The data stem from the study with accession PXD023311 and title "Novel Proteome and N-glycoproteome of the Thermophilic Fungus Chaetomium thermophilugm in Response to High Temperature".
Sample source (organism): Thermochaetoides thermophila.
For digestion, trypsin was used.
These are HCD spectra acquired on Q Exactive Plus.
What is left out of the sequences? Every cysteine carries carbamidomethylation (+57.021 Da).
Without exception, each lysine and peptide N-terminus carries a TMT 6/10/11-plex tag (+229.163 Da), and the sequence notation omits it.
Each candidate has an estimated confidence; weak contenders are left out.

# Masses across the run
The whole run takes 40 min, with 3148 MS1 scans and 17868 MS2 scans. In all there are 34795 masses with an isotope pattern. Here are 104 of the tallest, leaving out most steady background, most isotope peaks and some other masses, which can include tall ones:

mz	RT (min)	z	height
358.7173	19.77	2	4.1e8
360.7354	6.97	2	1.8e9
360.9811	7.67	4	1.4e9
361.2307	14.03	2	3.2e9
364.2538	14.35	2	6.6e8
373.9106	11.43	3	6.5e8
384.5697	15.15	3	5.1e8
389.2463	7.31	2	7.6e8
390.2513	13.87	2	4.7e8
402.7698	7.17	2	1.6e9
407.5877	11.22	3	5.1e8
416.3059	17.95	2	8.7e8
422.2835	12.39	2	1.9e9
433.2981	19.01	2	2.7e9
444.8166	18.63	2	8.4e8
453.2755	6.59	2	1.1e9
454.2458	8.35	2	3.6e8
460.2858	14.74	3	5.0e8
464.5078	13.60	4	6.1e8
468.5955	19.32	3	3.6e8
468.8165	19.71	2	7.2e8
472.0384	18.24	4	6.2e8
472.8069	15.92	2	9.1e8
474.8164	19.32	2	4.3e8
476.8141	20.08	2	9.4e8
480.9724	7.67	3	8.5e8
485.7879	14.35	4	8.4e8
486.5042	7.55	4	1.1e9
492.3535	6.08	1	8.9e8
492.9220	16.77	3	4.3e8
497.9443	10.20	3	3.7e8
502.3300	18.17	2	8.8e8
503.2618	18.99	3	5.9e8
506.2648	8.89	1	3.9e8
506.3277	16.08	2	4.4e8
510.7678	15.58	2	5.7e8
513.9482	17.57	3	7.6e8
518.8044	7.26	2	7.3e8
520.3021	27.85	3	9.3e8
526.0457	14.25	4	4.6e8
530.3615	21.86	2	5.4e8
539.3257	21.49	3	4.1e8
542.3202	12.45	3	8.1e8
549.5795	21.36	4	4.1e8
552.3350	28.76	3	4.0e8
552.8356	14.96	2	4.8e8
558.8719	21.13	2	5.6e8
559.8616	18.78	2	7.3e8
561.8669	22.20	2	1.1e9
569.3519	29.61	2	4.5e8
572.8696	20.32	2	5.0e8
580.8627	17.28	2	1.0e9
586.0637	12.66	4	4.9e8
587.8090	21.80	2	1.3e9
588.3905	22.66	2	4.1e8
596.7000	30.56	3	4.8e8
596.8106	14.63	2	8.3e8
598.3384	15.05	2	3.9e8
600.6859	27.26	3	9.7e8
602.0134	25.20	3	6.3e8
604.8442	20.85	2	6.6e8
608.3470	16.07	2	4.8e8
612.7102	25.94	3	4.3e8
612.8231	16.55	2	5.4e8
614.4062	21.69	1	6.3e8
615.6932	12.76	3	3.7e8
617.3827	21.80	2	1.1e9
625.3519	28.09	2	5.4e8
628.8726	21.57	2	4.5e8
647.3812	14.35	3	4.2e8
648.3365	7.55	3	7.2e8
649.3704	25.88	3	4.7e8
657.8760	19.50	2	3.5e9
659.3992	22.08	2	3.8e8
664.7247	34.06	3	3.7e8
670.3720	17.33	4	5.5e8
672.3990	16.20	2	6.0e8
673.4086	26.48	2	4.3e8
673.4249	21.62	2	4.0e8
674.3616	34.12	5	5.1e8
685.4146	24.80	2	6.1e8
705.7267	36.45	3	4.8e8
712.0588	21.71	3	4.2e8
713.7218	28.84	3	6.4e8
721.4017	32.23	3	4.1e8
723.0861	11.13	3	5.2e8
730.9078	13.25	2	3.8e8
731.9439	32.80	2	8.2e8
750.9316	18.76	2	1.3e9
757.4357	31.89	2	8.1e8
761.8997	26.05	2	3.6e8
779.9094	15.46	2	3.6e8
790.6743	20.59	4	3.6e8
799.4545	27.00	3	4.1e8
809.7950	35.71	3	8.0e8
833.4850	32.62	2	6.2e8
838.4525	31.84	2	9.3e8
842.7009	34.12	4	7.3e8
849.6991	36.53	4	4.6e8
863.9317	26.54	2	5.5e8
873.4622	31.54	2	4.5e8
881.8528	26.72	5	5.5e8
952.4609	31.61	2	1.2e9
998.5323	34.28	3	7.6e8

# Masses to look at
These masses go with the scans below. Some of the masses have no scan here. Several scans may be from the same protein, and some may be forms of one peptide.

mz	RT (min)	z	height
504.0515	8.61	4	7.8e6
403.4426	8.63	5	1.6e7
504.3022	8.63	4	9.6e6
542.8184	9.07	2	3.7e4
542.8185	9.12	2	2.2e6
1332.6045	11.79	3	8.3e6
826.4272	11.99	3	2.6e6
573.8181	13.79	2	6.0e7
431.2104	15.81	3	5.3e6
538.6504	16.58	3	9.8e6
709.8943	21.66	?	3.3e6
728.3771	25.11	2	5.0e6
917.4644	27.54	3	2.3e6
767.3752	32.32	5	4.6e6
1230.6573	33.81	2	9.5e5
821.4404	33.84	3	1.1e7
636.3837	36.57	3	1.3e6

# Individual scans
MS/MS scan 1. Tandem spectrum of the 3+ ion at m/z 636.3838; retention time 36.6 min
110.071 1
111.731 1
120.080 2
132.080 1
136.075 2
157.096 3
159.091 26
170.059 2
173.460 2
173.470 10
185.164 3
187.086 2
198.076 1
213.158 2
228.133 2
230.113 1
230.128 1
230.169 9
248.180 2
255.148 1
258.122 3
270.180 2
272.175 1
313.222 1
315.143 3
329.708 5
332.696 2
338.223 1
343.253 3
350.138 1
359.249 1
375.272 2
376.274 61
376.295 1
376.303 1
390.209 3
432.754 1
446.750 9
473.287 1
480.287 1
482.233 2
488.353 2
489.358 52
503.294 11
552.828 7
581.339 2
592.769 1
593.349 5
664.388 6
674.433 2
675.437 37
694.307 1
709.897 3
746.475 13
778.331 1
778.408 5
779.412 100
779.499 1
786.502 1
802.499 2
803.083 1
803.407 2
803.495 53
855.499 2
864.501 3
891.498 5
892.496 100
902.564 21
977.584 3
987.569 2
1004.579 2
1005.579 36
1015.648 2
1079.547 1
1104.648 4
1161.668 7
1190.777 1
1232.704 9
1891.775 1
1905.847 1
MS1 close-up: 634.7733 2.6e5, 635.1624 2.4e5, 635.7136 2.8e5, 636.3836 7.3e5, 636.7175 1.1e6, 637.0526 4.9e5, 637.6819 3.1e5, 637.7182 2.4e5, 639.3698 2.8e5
Candidates:
  ISYADIIVGAWLK	0.99
Annotated peaks:
136.075	imm(Y)
157.096	int(VG)
159.091	imm(W)
185.164	int(IV-CO)
213.158	int(IV)
228.133	int(VGA)
230.128	int(AW-CO)
230.169	whole tag
258.122	int(AW)
270.180	int(IVG)
315.143	int(GAW)
329.708	y_3-NH3++
338.223	y_3++
343.253	b_1
359.249	y_1-NH3
376.274	y_1
489.358	y_2
593.349	b_3
664.388	b_4
675.437	y_3
746.475	y_4
779.412	b_5
803.495	y_5
864.501	a_6
892.496	b_6
902.564	y_6
977.584	a_7
987.569	b_7-H2O
1005.579	b_7
1015.648	y_7
1104.648	b_8
1161.668	b_9
1232.704	b_10

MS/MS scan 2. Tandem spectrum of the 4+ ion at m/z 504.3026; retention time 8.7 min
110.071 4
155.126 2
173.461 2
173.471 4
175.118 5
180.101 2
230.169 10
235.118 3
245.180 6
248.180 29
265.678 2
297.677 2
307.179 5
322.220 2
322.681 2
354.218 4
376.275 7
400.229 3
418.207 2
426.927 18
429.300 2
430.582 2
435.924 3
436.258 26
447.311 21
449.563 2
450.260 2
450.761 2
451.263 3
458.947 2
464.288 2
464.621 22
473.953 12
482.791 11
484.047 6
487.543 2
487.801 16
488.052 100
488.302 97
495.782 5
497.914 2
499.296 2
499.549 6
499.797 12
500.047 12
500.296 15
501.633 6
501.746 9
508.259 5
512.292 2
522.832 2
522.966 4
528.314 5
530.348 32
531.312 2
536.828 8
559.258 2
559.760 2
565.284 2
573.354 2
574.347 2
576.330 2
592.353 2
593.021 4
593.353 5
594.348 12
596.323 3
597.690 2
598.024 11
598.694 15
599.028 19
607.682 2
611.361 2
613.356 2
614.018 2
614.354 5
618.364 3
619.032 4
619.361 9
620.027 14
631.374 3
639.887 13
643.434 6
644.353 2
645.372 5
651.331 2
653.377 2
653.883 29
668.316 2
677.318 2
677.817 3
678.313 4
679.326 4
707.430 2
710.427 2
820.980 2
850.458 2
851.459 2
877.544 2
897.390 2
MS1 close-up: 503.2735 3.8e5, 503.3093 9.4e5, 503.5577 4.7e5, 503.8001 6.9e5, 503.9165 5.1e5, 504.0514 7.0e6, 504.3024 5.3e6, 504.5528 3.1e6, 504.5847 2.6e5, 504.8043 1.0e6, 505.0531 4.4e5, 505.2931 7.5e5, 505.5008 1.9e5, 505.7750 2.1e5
Candidates:
  REEAKPHIM[Oxidation]AK selected as M+1	0.99
Annotated peaks:
110.071	imm(H)
230.169	whole tag
265.678	y_3-CH4SO++
297.677	y_3++
322.220	y_4-CH4SO++
322.681	b_3++
354.218	y_4++
376.275	y_1
429.300	y_2-H2O
436.258	b_7+++
447.311	y_2
473.953	b_8+++
488.052	precursor-CH4SO++++
488.302	precursor-CH4SO++++ isotope
499.549	precursor-H2O++++
499.797	precursor-NH3++++
500.047	precursor-NH3++++ isotope
500.296	y_9+++
522.966	b_9+++
528.314	b_5-NH3++
530.348	y_3-CH4SO
536.828	b_5++
594.348	y_3
643.434	y_4-CH4SO
644.353	b_3
645.372	b_7-NH3++
653.883	b_7++
707.430	y_4
710.427	b_8++
877.544	y_6-CH4SO

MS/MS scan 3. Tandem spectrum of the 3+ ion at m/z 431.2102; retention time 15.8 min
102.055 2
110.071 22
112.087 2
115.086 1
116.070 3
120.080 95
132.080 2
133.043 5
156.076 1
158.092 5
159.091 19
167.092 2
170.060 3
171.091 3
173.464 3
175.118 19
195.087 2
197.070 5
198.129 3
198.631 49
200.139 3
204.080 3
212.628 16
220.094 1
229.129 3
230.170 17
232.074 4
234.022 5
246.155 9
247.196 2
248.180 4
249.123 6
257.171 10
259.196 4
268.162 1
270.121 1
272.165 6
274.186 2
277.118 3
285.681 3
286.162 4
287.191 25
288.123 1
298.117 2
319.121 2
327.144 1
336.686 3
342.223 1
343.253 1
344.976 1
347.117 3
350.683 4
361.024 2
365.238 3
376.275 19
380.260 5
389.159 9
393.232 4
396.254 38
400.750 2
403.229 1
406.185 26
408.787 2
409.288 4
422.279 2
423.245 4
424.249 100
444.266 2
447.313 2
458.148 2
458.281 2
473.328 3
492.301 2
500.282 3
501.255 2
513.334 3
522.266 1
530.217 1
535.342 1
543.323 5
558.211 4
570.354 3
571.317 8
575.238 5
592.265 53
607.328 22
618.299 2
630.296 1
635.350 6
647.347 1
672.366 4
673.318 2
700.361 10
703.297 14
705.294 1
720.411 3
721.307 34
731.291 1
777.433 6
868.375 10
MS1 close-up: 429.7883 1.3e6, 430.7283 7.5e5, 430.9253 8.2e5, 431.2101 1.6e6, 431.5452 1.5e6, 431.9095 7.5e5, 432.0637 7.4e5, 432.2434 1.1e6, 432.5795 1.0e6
Candidates:
  GHFEWCAR	0.99
Annotated peaks:
102.055	imm(E)
110.071	imm(H)
112.087	imm(R-NH3)
120.080	imm(F)
133.043	imm(C(cam))
158.092	y_1-NH3
159.091	imm(W)
175.118	y_1
204.080	int(CA-CO)
212.628	b_2++
229.129	y_2-NH3
230.170	whole tag
232.074	int(CA)
246.155	y_2
249.123	int(FE-CO)
259.196	a_1
277.118	int(FE)
286.162	b_3++
287.191	b_1
288.123	y_4-NH3++
319.121	int(WC-CO)
347.117	int(WC)
350.683	b_4++
389.159	y_3-NH3
396.254	a_2
406.185	y_3
424.249	b_2
543.323	a_3
571.317	b_3
575.238	y_4-NH3
592.265	y_4
672.366	a_4
700.361	b_4
703.297	y_5-H2O
721.307	y_5
868.375	y_6

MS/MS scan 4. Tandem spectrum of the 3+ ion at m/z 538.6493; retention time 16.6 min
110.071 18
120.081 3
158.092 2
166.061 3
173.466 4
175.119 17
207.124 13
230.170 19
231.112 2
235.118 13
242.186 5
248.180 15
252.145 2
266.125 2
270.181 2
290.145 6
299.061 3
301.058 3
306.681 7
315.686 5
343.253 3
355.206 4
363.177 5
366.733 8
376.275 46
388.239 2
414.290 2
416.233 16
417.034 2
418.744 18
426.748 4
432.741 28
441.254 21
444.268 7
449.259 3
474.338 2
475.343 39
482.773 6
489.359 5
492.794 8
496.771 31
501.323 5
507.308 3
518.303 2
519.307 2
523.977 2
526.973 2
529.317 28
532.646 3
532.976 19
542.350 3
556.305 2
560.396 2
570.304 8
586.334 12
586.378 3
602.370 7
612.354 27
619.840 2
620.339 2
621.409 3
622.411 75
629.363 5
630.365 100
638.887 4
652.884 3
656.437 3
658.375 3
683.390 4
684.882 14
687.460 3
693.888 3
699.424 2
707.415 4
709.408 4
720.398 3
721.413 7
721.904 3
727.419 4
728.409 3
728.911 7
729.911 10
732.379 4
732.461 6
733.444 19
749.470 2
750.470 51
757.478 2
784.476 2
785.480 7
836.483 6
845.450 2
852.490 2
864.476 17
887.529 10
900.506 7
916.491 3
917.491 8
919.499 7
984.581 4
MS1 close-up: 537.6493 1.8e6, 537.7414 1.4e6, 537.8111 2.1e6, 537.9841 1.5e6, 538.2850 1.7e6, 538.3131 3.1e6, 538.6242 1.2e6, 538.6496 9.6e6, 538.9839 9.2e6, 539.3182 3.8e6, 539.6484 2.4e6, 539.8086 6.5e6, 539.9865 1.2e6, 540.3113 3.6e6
Candidates:
  GEITPHQFVK	0.99
Annotated peaks:
110.071	imm(H)
120.081	imm(F)
207.124	int(PH-CO)
230.170	whole tag
235.118	int(PH)
266.125	int(HQ)
363.177	int(PHQ)
376.275	y_1
388.239	a_2
416.233	b_2
432.741	b_6++
444.268	y_5++
475.343	y_2
492.794	y_6++
496.771	b_7++
501.323	a_3
529.317	b_3
532.646	precursor-H2O+++
532.976	precursor-NH3+++
570.304	b_8++
602.370	a_4
612.354	b_4-H2O
619.840	b_9++
620.339	b_9++ isotope
622.411	y_3
630.365	b_4
699.424	a_5
709.408	b_5-H2O
727.419	b_5
732.461	y_4-H2O
733.444	y_4-NH3
750.470	y_4
836.483	a_6
864.476	b_6
887.529	y_5
984.581	y_6

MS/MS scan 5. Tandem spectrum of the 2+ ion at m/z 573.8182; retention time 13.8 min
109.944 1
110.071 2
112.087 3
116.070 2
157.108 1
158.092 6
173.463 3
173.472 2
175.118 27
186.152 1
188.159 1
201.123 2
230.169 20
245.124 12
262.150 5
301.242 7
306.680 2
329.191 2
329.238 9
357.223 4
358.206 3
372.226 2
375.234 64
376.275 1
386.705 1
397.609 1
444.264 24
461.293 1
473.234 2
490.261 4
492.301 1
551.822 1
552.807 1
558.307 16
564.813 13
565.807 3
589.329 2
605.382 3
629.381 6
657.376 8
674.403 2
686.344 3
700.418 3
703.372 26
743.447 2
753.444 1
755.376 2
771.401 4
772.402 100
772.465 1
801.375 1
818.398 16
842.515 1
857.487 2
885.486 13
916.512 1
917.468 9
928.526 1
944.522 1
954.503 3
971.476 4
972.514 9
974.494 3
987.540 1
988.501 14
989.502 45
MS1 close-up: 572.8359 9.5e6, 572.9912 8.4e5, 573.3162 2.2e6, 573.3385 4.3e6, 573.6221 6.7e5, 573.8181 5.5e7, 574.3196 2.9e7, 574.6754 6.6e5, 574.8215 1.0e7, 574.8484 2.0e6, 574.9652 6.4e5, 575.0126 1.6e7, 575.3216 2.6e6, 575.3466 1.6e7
Candidates:
  VDNVDISR	0.99
Annotated peaks:
112.087	imm(R-NH3)
157.108	y_1-H2O
158.092	y_1-NH3
175.118	y_1
201.123	int(IS)
230.169	whole tag
245.124	y_2-NH3
262.150	y_2
301.242	a_1
329.238	b_1
357.223	y_3-H2O
358.206	y_3-NH3
375.234	y_3
444.264	b_2
473.234	y_4-NH3
490.261	y_4
558.307	b_3
564.813	precursor-H2O++
589.329	y_5
629.381	a_4
657.376	b_4
686.344	y_6-NH3
703.372	y_6
755.376	b_5-NH3
772.402	b_5
801.375	y_7-NH3
818.398	y_7
857.487	a_6
885.486	b_6
944.522	a_7
954.503	b_7-H2O
972.514	b_7

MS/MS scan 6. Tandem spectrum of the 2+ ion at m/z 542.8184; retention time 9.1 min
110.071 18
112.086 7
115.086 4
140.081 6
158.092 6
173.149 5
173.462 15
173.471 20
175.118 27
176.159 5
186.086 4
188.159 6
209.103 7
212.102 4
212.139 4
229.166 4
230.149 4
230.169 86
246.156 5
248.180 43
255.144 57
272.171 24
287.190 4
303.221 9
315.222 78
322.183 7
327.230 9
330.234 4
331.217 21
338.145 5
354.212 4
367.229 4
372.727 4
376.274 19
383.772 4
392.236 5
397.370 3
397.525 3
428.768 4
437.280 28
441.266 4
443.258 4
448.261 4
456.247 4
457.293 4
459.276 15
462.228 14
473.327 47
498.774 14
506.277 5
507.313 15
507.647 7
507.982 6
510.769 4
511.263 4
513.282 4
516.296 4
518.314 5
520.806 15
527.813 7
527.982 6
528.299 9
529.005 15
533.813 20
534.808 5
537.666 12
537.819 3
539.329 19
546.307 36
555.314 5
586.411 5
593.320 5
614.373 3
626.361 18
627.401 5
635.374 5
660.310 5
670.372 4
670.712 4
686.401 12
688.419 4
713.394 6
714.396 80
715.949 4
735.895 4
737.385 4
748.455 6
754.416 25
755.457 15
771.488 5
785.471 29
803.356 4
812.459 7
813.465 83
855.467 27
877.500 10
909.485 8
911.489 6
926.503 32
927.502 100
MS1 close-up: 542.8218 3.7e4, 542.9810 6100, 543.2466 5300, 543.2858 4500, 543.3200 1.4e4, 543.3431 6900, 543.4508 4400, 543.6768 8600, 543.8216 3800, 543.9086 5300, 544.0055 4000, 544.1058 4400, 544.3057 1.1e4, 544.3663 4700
Candidates:
  TQSPAVPR	0.99
Annotated peaks:
112.086	imm(R-NH3)
158.092	y_1-NH3
175.118	y_1
230.169	whole tag
255.144	y_2-NH3
272.171	y_2
303.221	a_1
331.217	b_1
354.212	y_3-NH3
441.266	b_2-H2O
459.276	b_2
518.314	a_3
528.299	b_3-H2O
533.813	precursor-H2O++
539.329	y_5
546.307	b_3
626.361	y_6
686.401	a_5
714.396	b_5
754.416	y_7
785.471	a_6
813.465	b_6

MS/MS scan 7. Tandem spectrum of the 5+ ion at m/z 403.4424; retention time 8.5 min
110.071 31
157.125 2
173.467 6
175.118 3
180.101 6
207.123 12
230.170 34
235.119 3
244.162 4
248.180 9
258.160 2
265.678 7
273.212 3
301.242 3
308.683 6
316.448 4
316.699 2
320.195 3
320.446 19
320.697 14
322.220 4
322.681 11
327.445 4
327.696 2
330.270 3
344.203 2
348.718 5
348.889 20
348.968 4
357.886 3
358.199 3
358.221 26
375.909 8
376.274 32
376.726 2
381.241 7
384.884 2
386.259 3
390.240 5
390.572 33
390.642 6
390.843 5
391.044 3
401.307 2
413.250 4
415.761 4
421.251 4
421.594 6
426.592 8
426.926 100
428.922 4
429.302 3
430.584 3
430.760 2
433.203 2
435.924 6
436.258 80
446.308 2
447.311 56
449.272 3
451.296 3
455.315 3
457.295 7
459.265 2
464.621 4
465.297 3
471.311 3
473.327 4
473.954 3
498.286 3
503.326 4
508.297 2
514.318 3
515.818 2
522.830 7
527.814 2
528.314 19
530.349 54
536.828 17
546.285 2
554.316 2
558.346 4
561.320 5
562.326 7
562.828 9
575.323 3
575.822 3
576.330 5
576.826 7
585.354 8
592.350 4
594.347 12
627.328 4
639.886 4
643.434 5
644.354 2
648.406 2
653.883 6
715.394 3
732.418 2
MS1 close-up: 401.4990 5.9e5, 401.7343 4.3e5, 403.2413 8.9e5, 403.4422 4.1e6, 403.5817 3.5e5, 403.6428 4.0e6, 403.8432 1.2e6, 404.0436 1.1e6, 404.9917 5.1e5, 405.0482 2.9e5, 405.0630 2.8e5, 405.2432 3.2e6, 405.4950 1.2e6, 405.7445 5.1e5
Candidates:
  REEAKPHIM[Oxidation]AK	0.99
Annotated peaks:
110.071	imm(H)
230.170	whole tag
258.160	b_2++
322.681	b_3++
358.199	b_4++
358.221	b_5+++
376.274	y_1
390.572	b_6+++
390.642	precursor-CH4SO^5
390.843	precursor-CH4SO^5 isotope
391.044	precursor-CH4SO^5 2nd isotope
429.302	y_2-H2O
436.258	b_7+++
447.311	y_2
473.954	b_8+++
498.286	b_2-NH3
528.314	b_5-NH3++
530.349	y_3-CH4SO
536.828	b_5++
558.346	int(EAK)
585.354	b_6++
594.347	y_3
627.328	b_3-NH3
643.434	y_4-CH4SO
644.354	b_3
653.883	b_7++
715.394	b_4

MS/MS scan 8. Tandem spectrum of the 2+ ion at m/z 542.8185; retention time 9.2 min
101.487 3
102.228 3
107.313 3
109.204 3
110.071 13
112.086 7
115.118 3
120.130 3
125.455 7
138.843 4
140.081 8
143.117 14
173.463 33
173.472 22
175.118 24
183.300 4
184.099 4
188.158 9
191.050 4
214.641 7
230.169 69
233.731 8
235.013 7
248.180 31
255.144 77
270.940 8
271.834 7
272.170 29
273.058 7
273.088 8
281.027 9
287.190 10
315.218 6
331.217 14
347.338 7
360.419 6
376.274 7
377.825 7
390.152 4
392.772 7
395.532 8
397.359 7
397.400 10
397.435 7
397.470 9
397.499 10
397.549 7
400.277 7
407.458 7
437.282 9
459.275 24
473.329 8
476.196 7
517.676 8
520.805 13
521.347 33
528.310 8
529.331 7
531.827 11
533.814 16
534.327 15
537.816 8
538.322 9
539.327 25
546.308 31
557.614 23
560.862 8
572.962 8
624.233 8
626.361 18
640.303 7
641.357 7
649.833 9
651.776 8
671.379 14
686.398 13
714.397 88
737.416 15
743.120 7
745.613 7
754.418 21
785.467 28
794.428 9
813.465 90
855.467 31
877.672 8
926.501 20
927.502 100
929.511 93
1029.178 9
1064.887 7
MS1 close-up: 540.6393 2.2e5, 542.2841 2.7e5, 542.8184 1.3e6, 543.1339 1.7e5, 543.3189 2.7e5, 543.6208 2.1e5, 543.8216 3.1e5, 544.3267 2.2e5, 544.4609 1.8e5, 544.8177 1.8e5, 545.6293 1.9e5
Same precursor as scan 6 and at about the same time. The peaks in common include scan 6's b_3, b_5, b_6, y_1, y_2, y_5, y_6 and y_7.
Candidates:
  TQSPAVPR	0.98
Annotated peaks:
112.086	imm(R-NH3)
175.118	y_1
230.169	whole tag
255.144	y_2-NH3
272.170	y_2
331.217	b_1
459.275	b_2
533.814	precursor-H2O++
539.327	y_5
546.308	b_3
626.361	y_6
686.398	a_5
714.397	b_5
754.418	y_7
785.467	a_6
813.465	b_6

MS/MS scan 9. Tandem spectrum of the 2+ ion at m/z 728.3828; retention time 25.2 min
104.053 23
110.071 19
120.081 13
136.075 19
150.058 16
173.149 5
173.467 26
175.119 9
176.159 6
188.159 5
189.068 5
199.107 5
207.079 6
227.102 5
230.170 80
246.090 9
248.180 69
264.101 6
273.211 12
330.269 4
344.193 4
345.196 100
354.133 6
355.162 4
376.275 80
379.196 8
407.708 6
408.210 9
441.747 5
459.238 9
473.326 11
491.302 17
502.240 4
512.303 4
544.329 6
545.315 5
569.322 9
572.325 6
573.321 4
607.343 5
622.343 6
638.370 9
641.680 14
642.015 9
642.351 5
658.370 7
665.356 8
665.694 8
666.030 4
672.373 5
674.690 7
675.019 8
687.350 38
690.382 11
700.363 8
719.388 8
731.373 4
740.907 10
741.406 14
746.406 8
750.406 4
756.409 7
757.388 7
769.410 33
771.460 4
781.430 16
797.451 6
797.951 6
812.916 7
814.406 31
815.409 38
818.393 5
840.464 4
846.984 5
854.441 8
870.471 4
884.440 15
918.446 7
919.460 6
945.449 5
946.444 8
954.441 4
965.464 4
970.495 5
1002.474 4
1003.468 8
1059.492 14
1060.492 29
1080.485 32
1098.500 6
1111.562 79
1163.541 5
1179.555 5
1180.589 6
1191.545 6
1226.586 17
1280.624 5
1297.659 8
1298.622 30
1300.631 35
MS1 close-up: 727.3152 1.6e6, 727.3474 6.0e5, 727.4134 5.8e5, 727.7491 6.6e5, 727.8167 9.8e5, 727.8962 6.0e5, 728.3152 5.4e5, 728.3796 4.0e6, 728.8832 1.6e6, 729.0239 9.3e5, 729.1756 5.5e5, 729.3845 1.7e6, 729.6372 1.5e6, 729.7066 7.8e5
Candidates:
  N[Deamidated]GGIDMFDK	0.99
Annotated peaks:
104.053	imm(M)
120.081	imm(F)
230.170	whole tag
345.196	b_1
376.275	y_1
459.238	b_3
491.302	y_2
544.329	a_4
572.325	b_4
638.370	y_3
687.350	b_5
769.410	y_4
818.393	b_6
884.440	y_5
965.464	b_7
1080.485	b_8
1111.562	y_8

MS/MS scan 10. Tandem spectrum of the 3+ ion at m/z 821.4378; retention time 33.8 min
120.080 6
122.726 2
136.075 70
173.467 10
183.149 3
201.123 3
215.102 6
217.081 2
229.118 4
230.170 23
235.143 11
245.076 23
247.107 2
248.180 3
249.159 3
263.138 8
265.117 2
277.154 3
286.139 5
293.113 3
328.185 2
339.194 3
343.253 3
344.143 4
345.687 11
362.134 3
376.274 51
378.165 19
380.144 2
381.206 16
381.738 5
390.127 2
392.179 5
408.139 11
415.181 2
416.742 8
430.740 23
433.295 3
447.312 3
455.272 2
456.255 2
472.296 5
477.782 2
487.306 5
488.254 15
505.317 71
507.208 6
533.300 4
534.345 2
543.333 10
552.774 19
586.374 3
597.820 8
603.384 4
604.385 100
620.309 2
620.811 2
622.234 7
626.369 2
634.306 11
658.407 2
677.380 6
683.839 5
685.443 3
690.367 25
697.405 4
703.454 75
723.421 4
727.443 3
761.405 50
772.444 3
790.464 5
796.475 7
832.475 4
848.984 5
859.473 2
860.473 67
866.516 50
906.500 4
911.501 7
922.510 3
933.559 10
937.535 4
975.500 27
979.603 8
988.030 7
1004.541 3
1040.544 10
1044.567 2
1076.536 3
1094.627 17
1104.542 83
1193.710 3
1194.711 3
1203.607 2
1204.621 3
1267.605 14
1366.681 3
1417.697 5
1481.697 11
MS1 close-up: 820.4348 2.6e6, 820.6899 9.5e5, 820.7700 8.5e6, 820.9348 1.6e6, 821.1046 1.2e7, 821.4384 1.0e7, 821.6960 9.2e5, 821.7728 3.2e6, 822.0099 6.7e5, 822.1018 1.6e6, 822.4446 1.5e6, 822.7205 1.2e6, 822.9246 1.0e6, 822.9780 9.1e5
Candidates:
  LEAM[Oxidation]AVDEYVDLYVVEK selected as M+2	0.99
Annotated peaks:
136.075	imm(Y)
201.123	int(DL-CO)
215.102	int(VD)
217.081	int(DE-CO)
229.118	int(DL)
230.170	whole tag
235.143	int(YV-CO)
245.076	int(DE)
249.159	int(LY-CO)
263.138	int(YV)
265.117	int(EY-CO)
277.154	int(LY)
286.139	int(AVD)
293.113	int(EY)
328.185	int(VDL)
343.253	b_1
344.143	int(VDE)
376.274	y_1
378.165	int(YVD)
390.127	int(DEY-H2O)
392.179	int(EYV)
408.139	int(DEY)
415.181	int(AVDE)
472.296	b_2
487.306	y_2-H2O
505.317	y_2
507.208	int(VDEY)
543.333	b_3
586.374	y_3-H2O
604.385	y_3
626.369	b_4-CH4SO
685.443	y_4-H2O
690.367	b_4
697.405	b_5-CH4SO
703.454	y_4
761.405	b_5
796.475	b_6-CH4SO
832.475	a_6
860.473	b_6
866.516	y_5
911.501	b_7-CH4SO
975.500	b_7
979.603	y_6
1040.544	b_8-CH4SO
1094.627	y_7
1104.542	b_8
1203.607	b_9-CH4SO
1204.621	b_9-CH4SO isotope
1267.605	b_9
1366.681	b_10
1417.697	b_11-CH4SO
1481.697	b_11

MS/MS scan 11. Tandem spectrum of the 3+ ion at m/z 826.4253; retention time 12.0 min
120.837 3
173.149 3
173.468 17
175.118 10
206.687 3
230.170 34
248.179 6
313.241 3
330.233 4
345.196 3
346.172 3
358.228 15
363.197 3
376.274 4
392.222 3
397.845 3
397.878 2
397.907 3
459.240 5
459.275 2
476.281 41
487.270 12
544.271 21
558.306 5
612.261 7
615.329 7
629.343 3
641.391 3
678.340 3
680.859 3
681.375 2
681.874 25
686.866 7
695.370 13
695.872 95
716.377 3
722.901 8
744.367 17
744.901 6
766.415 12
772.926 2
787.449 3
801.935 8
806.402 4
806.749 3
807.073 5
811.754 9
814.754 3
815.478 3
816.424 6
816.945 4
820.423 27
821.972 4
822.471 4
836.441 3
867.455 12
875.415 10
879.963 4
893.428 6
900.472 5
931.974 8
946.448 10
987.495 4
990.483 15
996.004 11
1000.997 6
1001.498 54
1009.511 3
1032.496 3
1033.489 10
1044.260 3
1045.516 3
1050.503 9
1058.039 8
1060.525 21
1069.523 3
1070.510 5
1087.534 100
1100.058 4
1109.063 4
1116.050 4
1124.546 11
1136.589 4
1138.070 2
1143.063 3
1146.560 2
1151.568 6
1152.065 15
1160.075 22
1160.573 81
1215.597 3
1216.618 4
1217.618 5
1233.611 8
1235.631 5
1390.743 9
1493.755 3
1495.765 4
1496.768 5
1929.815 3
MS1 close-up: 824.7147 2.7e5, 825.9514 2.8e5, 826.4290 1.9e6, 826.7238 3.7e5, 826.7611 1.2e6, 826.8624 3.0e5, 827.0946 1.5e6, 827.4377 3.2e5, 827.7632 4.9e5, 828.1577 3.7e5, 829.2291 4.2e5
Candidates:
  QEQEMASKPPSQSDITSR	0.99
Annotated peaks:
175.118	y_1
230.170	whole tag
330.233	a_1
346.172	y_3-NH3
358.228	b_1
363.197	y_3
459.275	a_2
476.281	y_4
487.270	b_2
544.271	y_10++
612.261	int(PPSQSD)
615.329	b_3
678.340	y_6
686.866	b_8-H2O++
695.872	b_8++
716.377	a_4
722.901	y_11++
744.367	b_4
766.415	y_12++
801.935	y_13++
806.402	y_7
820.423	precursor-H2O+++
836.441	b_11++
867.455	y_14++
875.415	b_5
893.428	y_8
900.472	b_12++
931.974	y_15++
946.448	b_6
987.495	y_16-NH3++
990.483	y_9
996.004	y_16++
1001.498	b_14++
1033.489	b_7
1058.039	b_15++
1060.525	y_17++
1069.523	y_10-H2O
1070.510	y_10-NH3
1087.534	y_10
1100.058	b_16-NH3++
1390.743	b_8

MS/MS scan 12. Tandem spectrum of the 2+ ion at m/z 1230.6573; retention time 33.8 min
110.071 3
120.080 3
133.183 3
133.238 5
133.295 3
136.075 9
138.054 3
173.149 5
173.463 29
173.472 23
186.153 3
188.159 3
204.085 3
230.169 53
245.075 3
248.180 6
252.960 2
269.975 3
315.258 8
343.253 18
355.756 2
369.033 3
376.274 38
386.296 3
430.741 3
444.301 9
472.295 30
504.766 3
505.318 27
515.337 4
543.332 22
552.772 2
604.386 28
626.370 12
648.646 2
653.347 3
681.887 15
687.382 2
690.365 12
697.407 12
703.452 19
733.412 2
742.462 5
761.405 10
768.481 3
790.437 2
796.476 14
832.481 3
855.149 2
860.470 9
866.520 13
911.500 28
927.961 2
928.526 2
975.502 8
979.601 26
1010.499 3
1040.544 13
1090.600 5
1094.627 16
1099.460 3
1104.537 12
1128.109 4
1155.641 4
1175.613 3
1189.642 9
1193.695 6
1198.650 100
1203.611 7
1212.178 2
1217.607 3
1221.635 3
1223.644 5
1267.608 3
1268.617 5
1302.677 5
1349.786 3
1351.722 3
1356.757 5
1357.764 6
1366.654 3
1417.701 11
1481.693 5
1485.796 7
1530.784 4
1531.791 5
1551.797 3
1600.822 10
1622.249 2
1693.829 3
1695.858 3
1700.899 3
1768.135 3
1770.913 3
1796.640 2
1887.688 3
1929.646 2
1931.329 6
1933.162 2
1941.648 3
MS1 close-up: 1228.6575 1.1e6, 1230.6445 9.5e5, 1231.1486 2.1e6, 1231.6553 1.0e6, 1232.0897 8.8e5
Candidates:
  LEAM[Oxidation]AVDEYVDLYVVEK	0.90
Annotated peaks:
136.075	imm(Y)
230.169	whole tag
245.075	int(DE)
315.258	a_1
343.253	b_1
376.274	y_1
444.301	a_2
472.295	b_2
505.318	y_2
515.337	a_3
543.332	b_3
604.386	y_3
626.370	b_4-CH4SO
690.365	b_4
697.407	b_5-CH4SO
703.452	y_4
733.412	a_5
761.405	b_5
796.476	b_6-CH4SO
832.481	a_6
860.470	b_6
866.520	y_5
911.500	b_7-CH4SO
975.502	b_7
979.601	y_6
1040.544	b_8-CH4SO
1094.627	y_7
1104.537	b_8
1193.695	y_8
1198.650	precursor-CH4SO++
1203.611	b_9-CH4SO
1221.635	precursor-H2O++
1267.608	b_9
1268.617	b_9 isotope
1302.677	b_10-CH4SO
1356.757	y_9
1357.764	y_9 isotope
1417.701	b_11-CH4SO
1481.693	b_11
1485.796	y_10
1530.784	b_12-CH4SO
1531.791	b_12-CH4SO isotope
1600.822	y_11
1770.913	y_13

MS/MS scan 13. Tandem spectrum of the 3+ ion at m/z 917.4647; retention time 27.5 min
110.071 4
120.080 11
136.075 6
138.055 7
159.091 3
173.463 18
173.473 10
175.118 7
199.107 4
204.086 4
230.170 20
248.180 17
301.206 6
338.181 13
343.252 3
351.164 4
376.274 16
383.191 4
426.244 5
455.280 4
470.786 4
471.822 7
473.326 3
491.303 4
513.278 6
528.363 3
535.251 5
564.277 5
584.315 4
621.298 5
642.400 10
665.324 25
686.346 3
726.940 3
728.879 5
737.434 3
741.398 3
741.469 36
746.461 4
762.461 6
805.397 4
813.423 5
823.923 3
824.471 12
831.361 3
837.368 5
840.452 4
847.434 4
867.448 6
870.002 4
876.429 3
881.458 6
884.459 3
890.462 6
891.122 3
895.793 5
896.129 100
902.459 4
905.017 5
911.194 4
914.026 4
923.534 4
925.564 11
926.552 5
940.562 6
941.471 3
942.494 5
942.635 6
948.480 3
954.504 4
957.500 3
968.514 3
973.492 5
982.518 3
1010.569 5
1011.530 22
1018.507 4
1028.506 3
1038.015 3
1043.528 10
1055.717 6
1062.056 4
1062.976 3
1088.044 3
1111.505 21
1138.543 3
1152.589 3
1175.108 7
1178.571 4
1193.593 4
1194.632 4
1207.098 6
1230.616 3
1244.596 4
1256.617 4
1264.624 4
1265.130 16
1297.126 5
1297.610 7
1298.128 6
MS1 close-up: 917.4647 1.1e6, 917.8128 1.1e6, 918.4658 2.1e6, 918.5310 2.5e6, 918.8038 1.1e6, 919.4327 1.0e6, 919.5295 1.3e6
Candidates:
  AM[Oxidation]EVEAAAFEVYKGDTPEYR	0.99
Annotated peaks:
120.080	imm(F)
136.075	imm(Y)
175.118	y_1
230.170	whole tag
301.206	b_1
338.181	y_2
564.277	y_4
665.324	y_5
728.879	y_10++
741.398	b_5-CH4SO
805.397	b_5
837.368	y_7
876.429	b_6
896.129	precursor-CH4SO+++
902.459	y_13++
954.504	b_8-CH4SO
957.500	b_13++
973.492	y_15++
1018.507	b_8
1038.015	y_16++
1043.528	b_15++
1194.632	y_8
1207.098	b_18++
1230.616	b_10-CH4SO
Looks chimeric with: LKLEIPGEGGASQSVSFVDK, 3+, precursor 916.86. Ions: y_1 376.274, y_2 491.303, y_4 737.434, y_5 824.471, y_6 923.534, b_4 942.635, y_7 1010.569, b_5 1055.717

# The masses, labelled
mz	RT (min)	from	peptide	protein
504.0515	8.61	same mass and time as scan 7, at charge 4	REEAKPHIM[Oxidation]AK	2-methylcitrate dehydratase-like protein (G0S1D1)
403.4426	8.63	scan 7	REEAKPHIM[Oxidation]AK	2-methylcitrate dehydratase-like protein (G0S1D1)
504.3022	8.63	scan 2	REEAKPHIM[Oxidation]AK selected as M+1	2-methylcitrate dehydratase-like protein (G0S1D1)
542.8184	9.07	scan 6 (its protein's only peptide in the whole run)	TQSPAVPR	Actin interacting protein 3 C-terminal domain-containing protein (G0S222) (rests on one peptide)
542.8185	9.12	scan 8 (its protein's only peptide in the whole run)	TQSPAVPR	Actin interacting protein 3 C-terminal domain-containing protein (G0S222) (rests on one peptide)
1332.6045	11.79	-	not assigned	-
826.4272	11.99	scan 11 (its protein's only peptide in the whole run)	QEQEMASKPPSQSDITSR	Uncharacterized protein (G0S9M1) (rests on one peptide)
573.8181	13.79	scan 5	VDNVDISR	Putative transcription elongation factor (G0SF55)
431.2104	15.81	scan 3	GHFEWCAR	Alpha/beta hydrolase fold-3 domain-containing protein (G0S2V0)
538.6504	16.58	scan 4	GEITPHQFVK	Putative transcription elongation factor (G0SF55)
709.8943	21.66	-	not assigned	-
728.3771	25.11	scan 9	N[Deamidated]GGIDMFDK	Alpha/beta hydrolase fold-3 domain-containing protein (G0S2V0)
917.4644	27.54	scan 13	AM[Oxidation]EVEAAAFEVYKGDTPEYR	Putative transcription elongation factor (G0SF55)
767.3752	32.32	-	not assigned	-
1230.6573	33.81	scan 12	LEAM[Oxidation]AVDEYVDLYVVEK	2-methylcitrate dehydratase-like protein (G0S1D1)
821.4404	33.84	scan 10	LEAM[Oxidation]AVDEYVDLYVVEK selected as M+2	2-methylcitrate dehydratase-like protein (G0S1D1)
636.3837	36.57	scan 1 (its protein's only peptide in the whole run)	ISYADIIVGAWLK	GST N-terminal domain-containing protein (G0SH75) (rests on one peptide)

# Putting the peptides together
- Scans 2, 7, 10 and 12: 2 peptides of 2-methylcitrate dehydratase-like protein (CTHT_0013170, G0S1D1, Chaetomium thermophilum). These scans cover residues 508-518 and 545-561 of its 566 residues.
- Scans 3 and 9: 2 peptides of Alpha/beta hydrolase fold-3 domain-containing protein (CTHT_0018570, G0S2V0, Chaetomium thermophilum). These scans cover residues 161-168 and 284-292 of its 415 residues.
- Scans 4, 5 and 13: 3 peptides of Putative transcription elongation factor (CTHT_0060860, G0SF55, Chaetomium thermophilum). These scans cover residues 132-139, 171-190 and 215-224 of its 303 residues.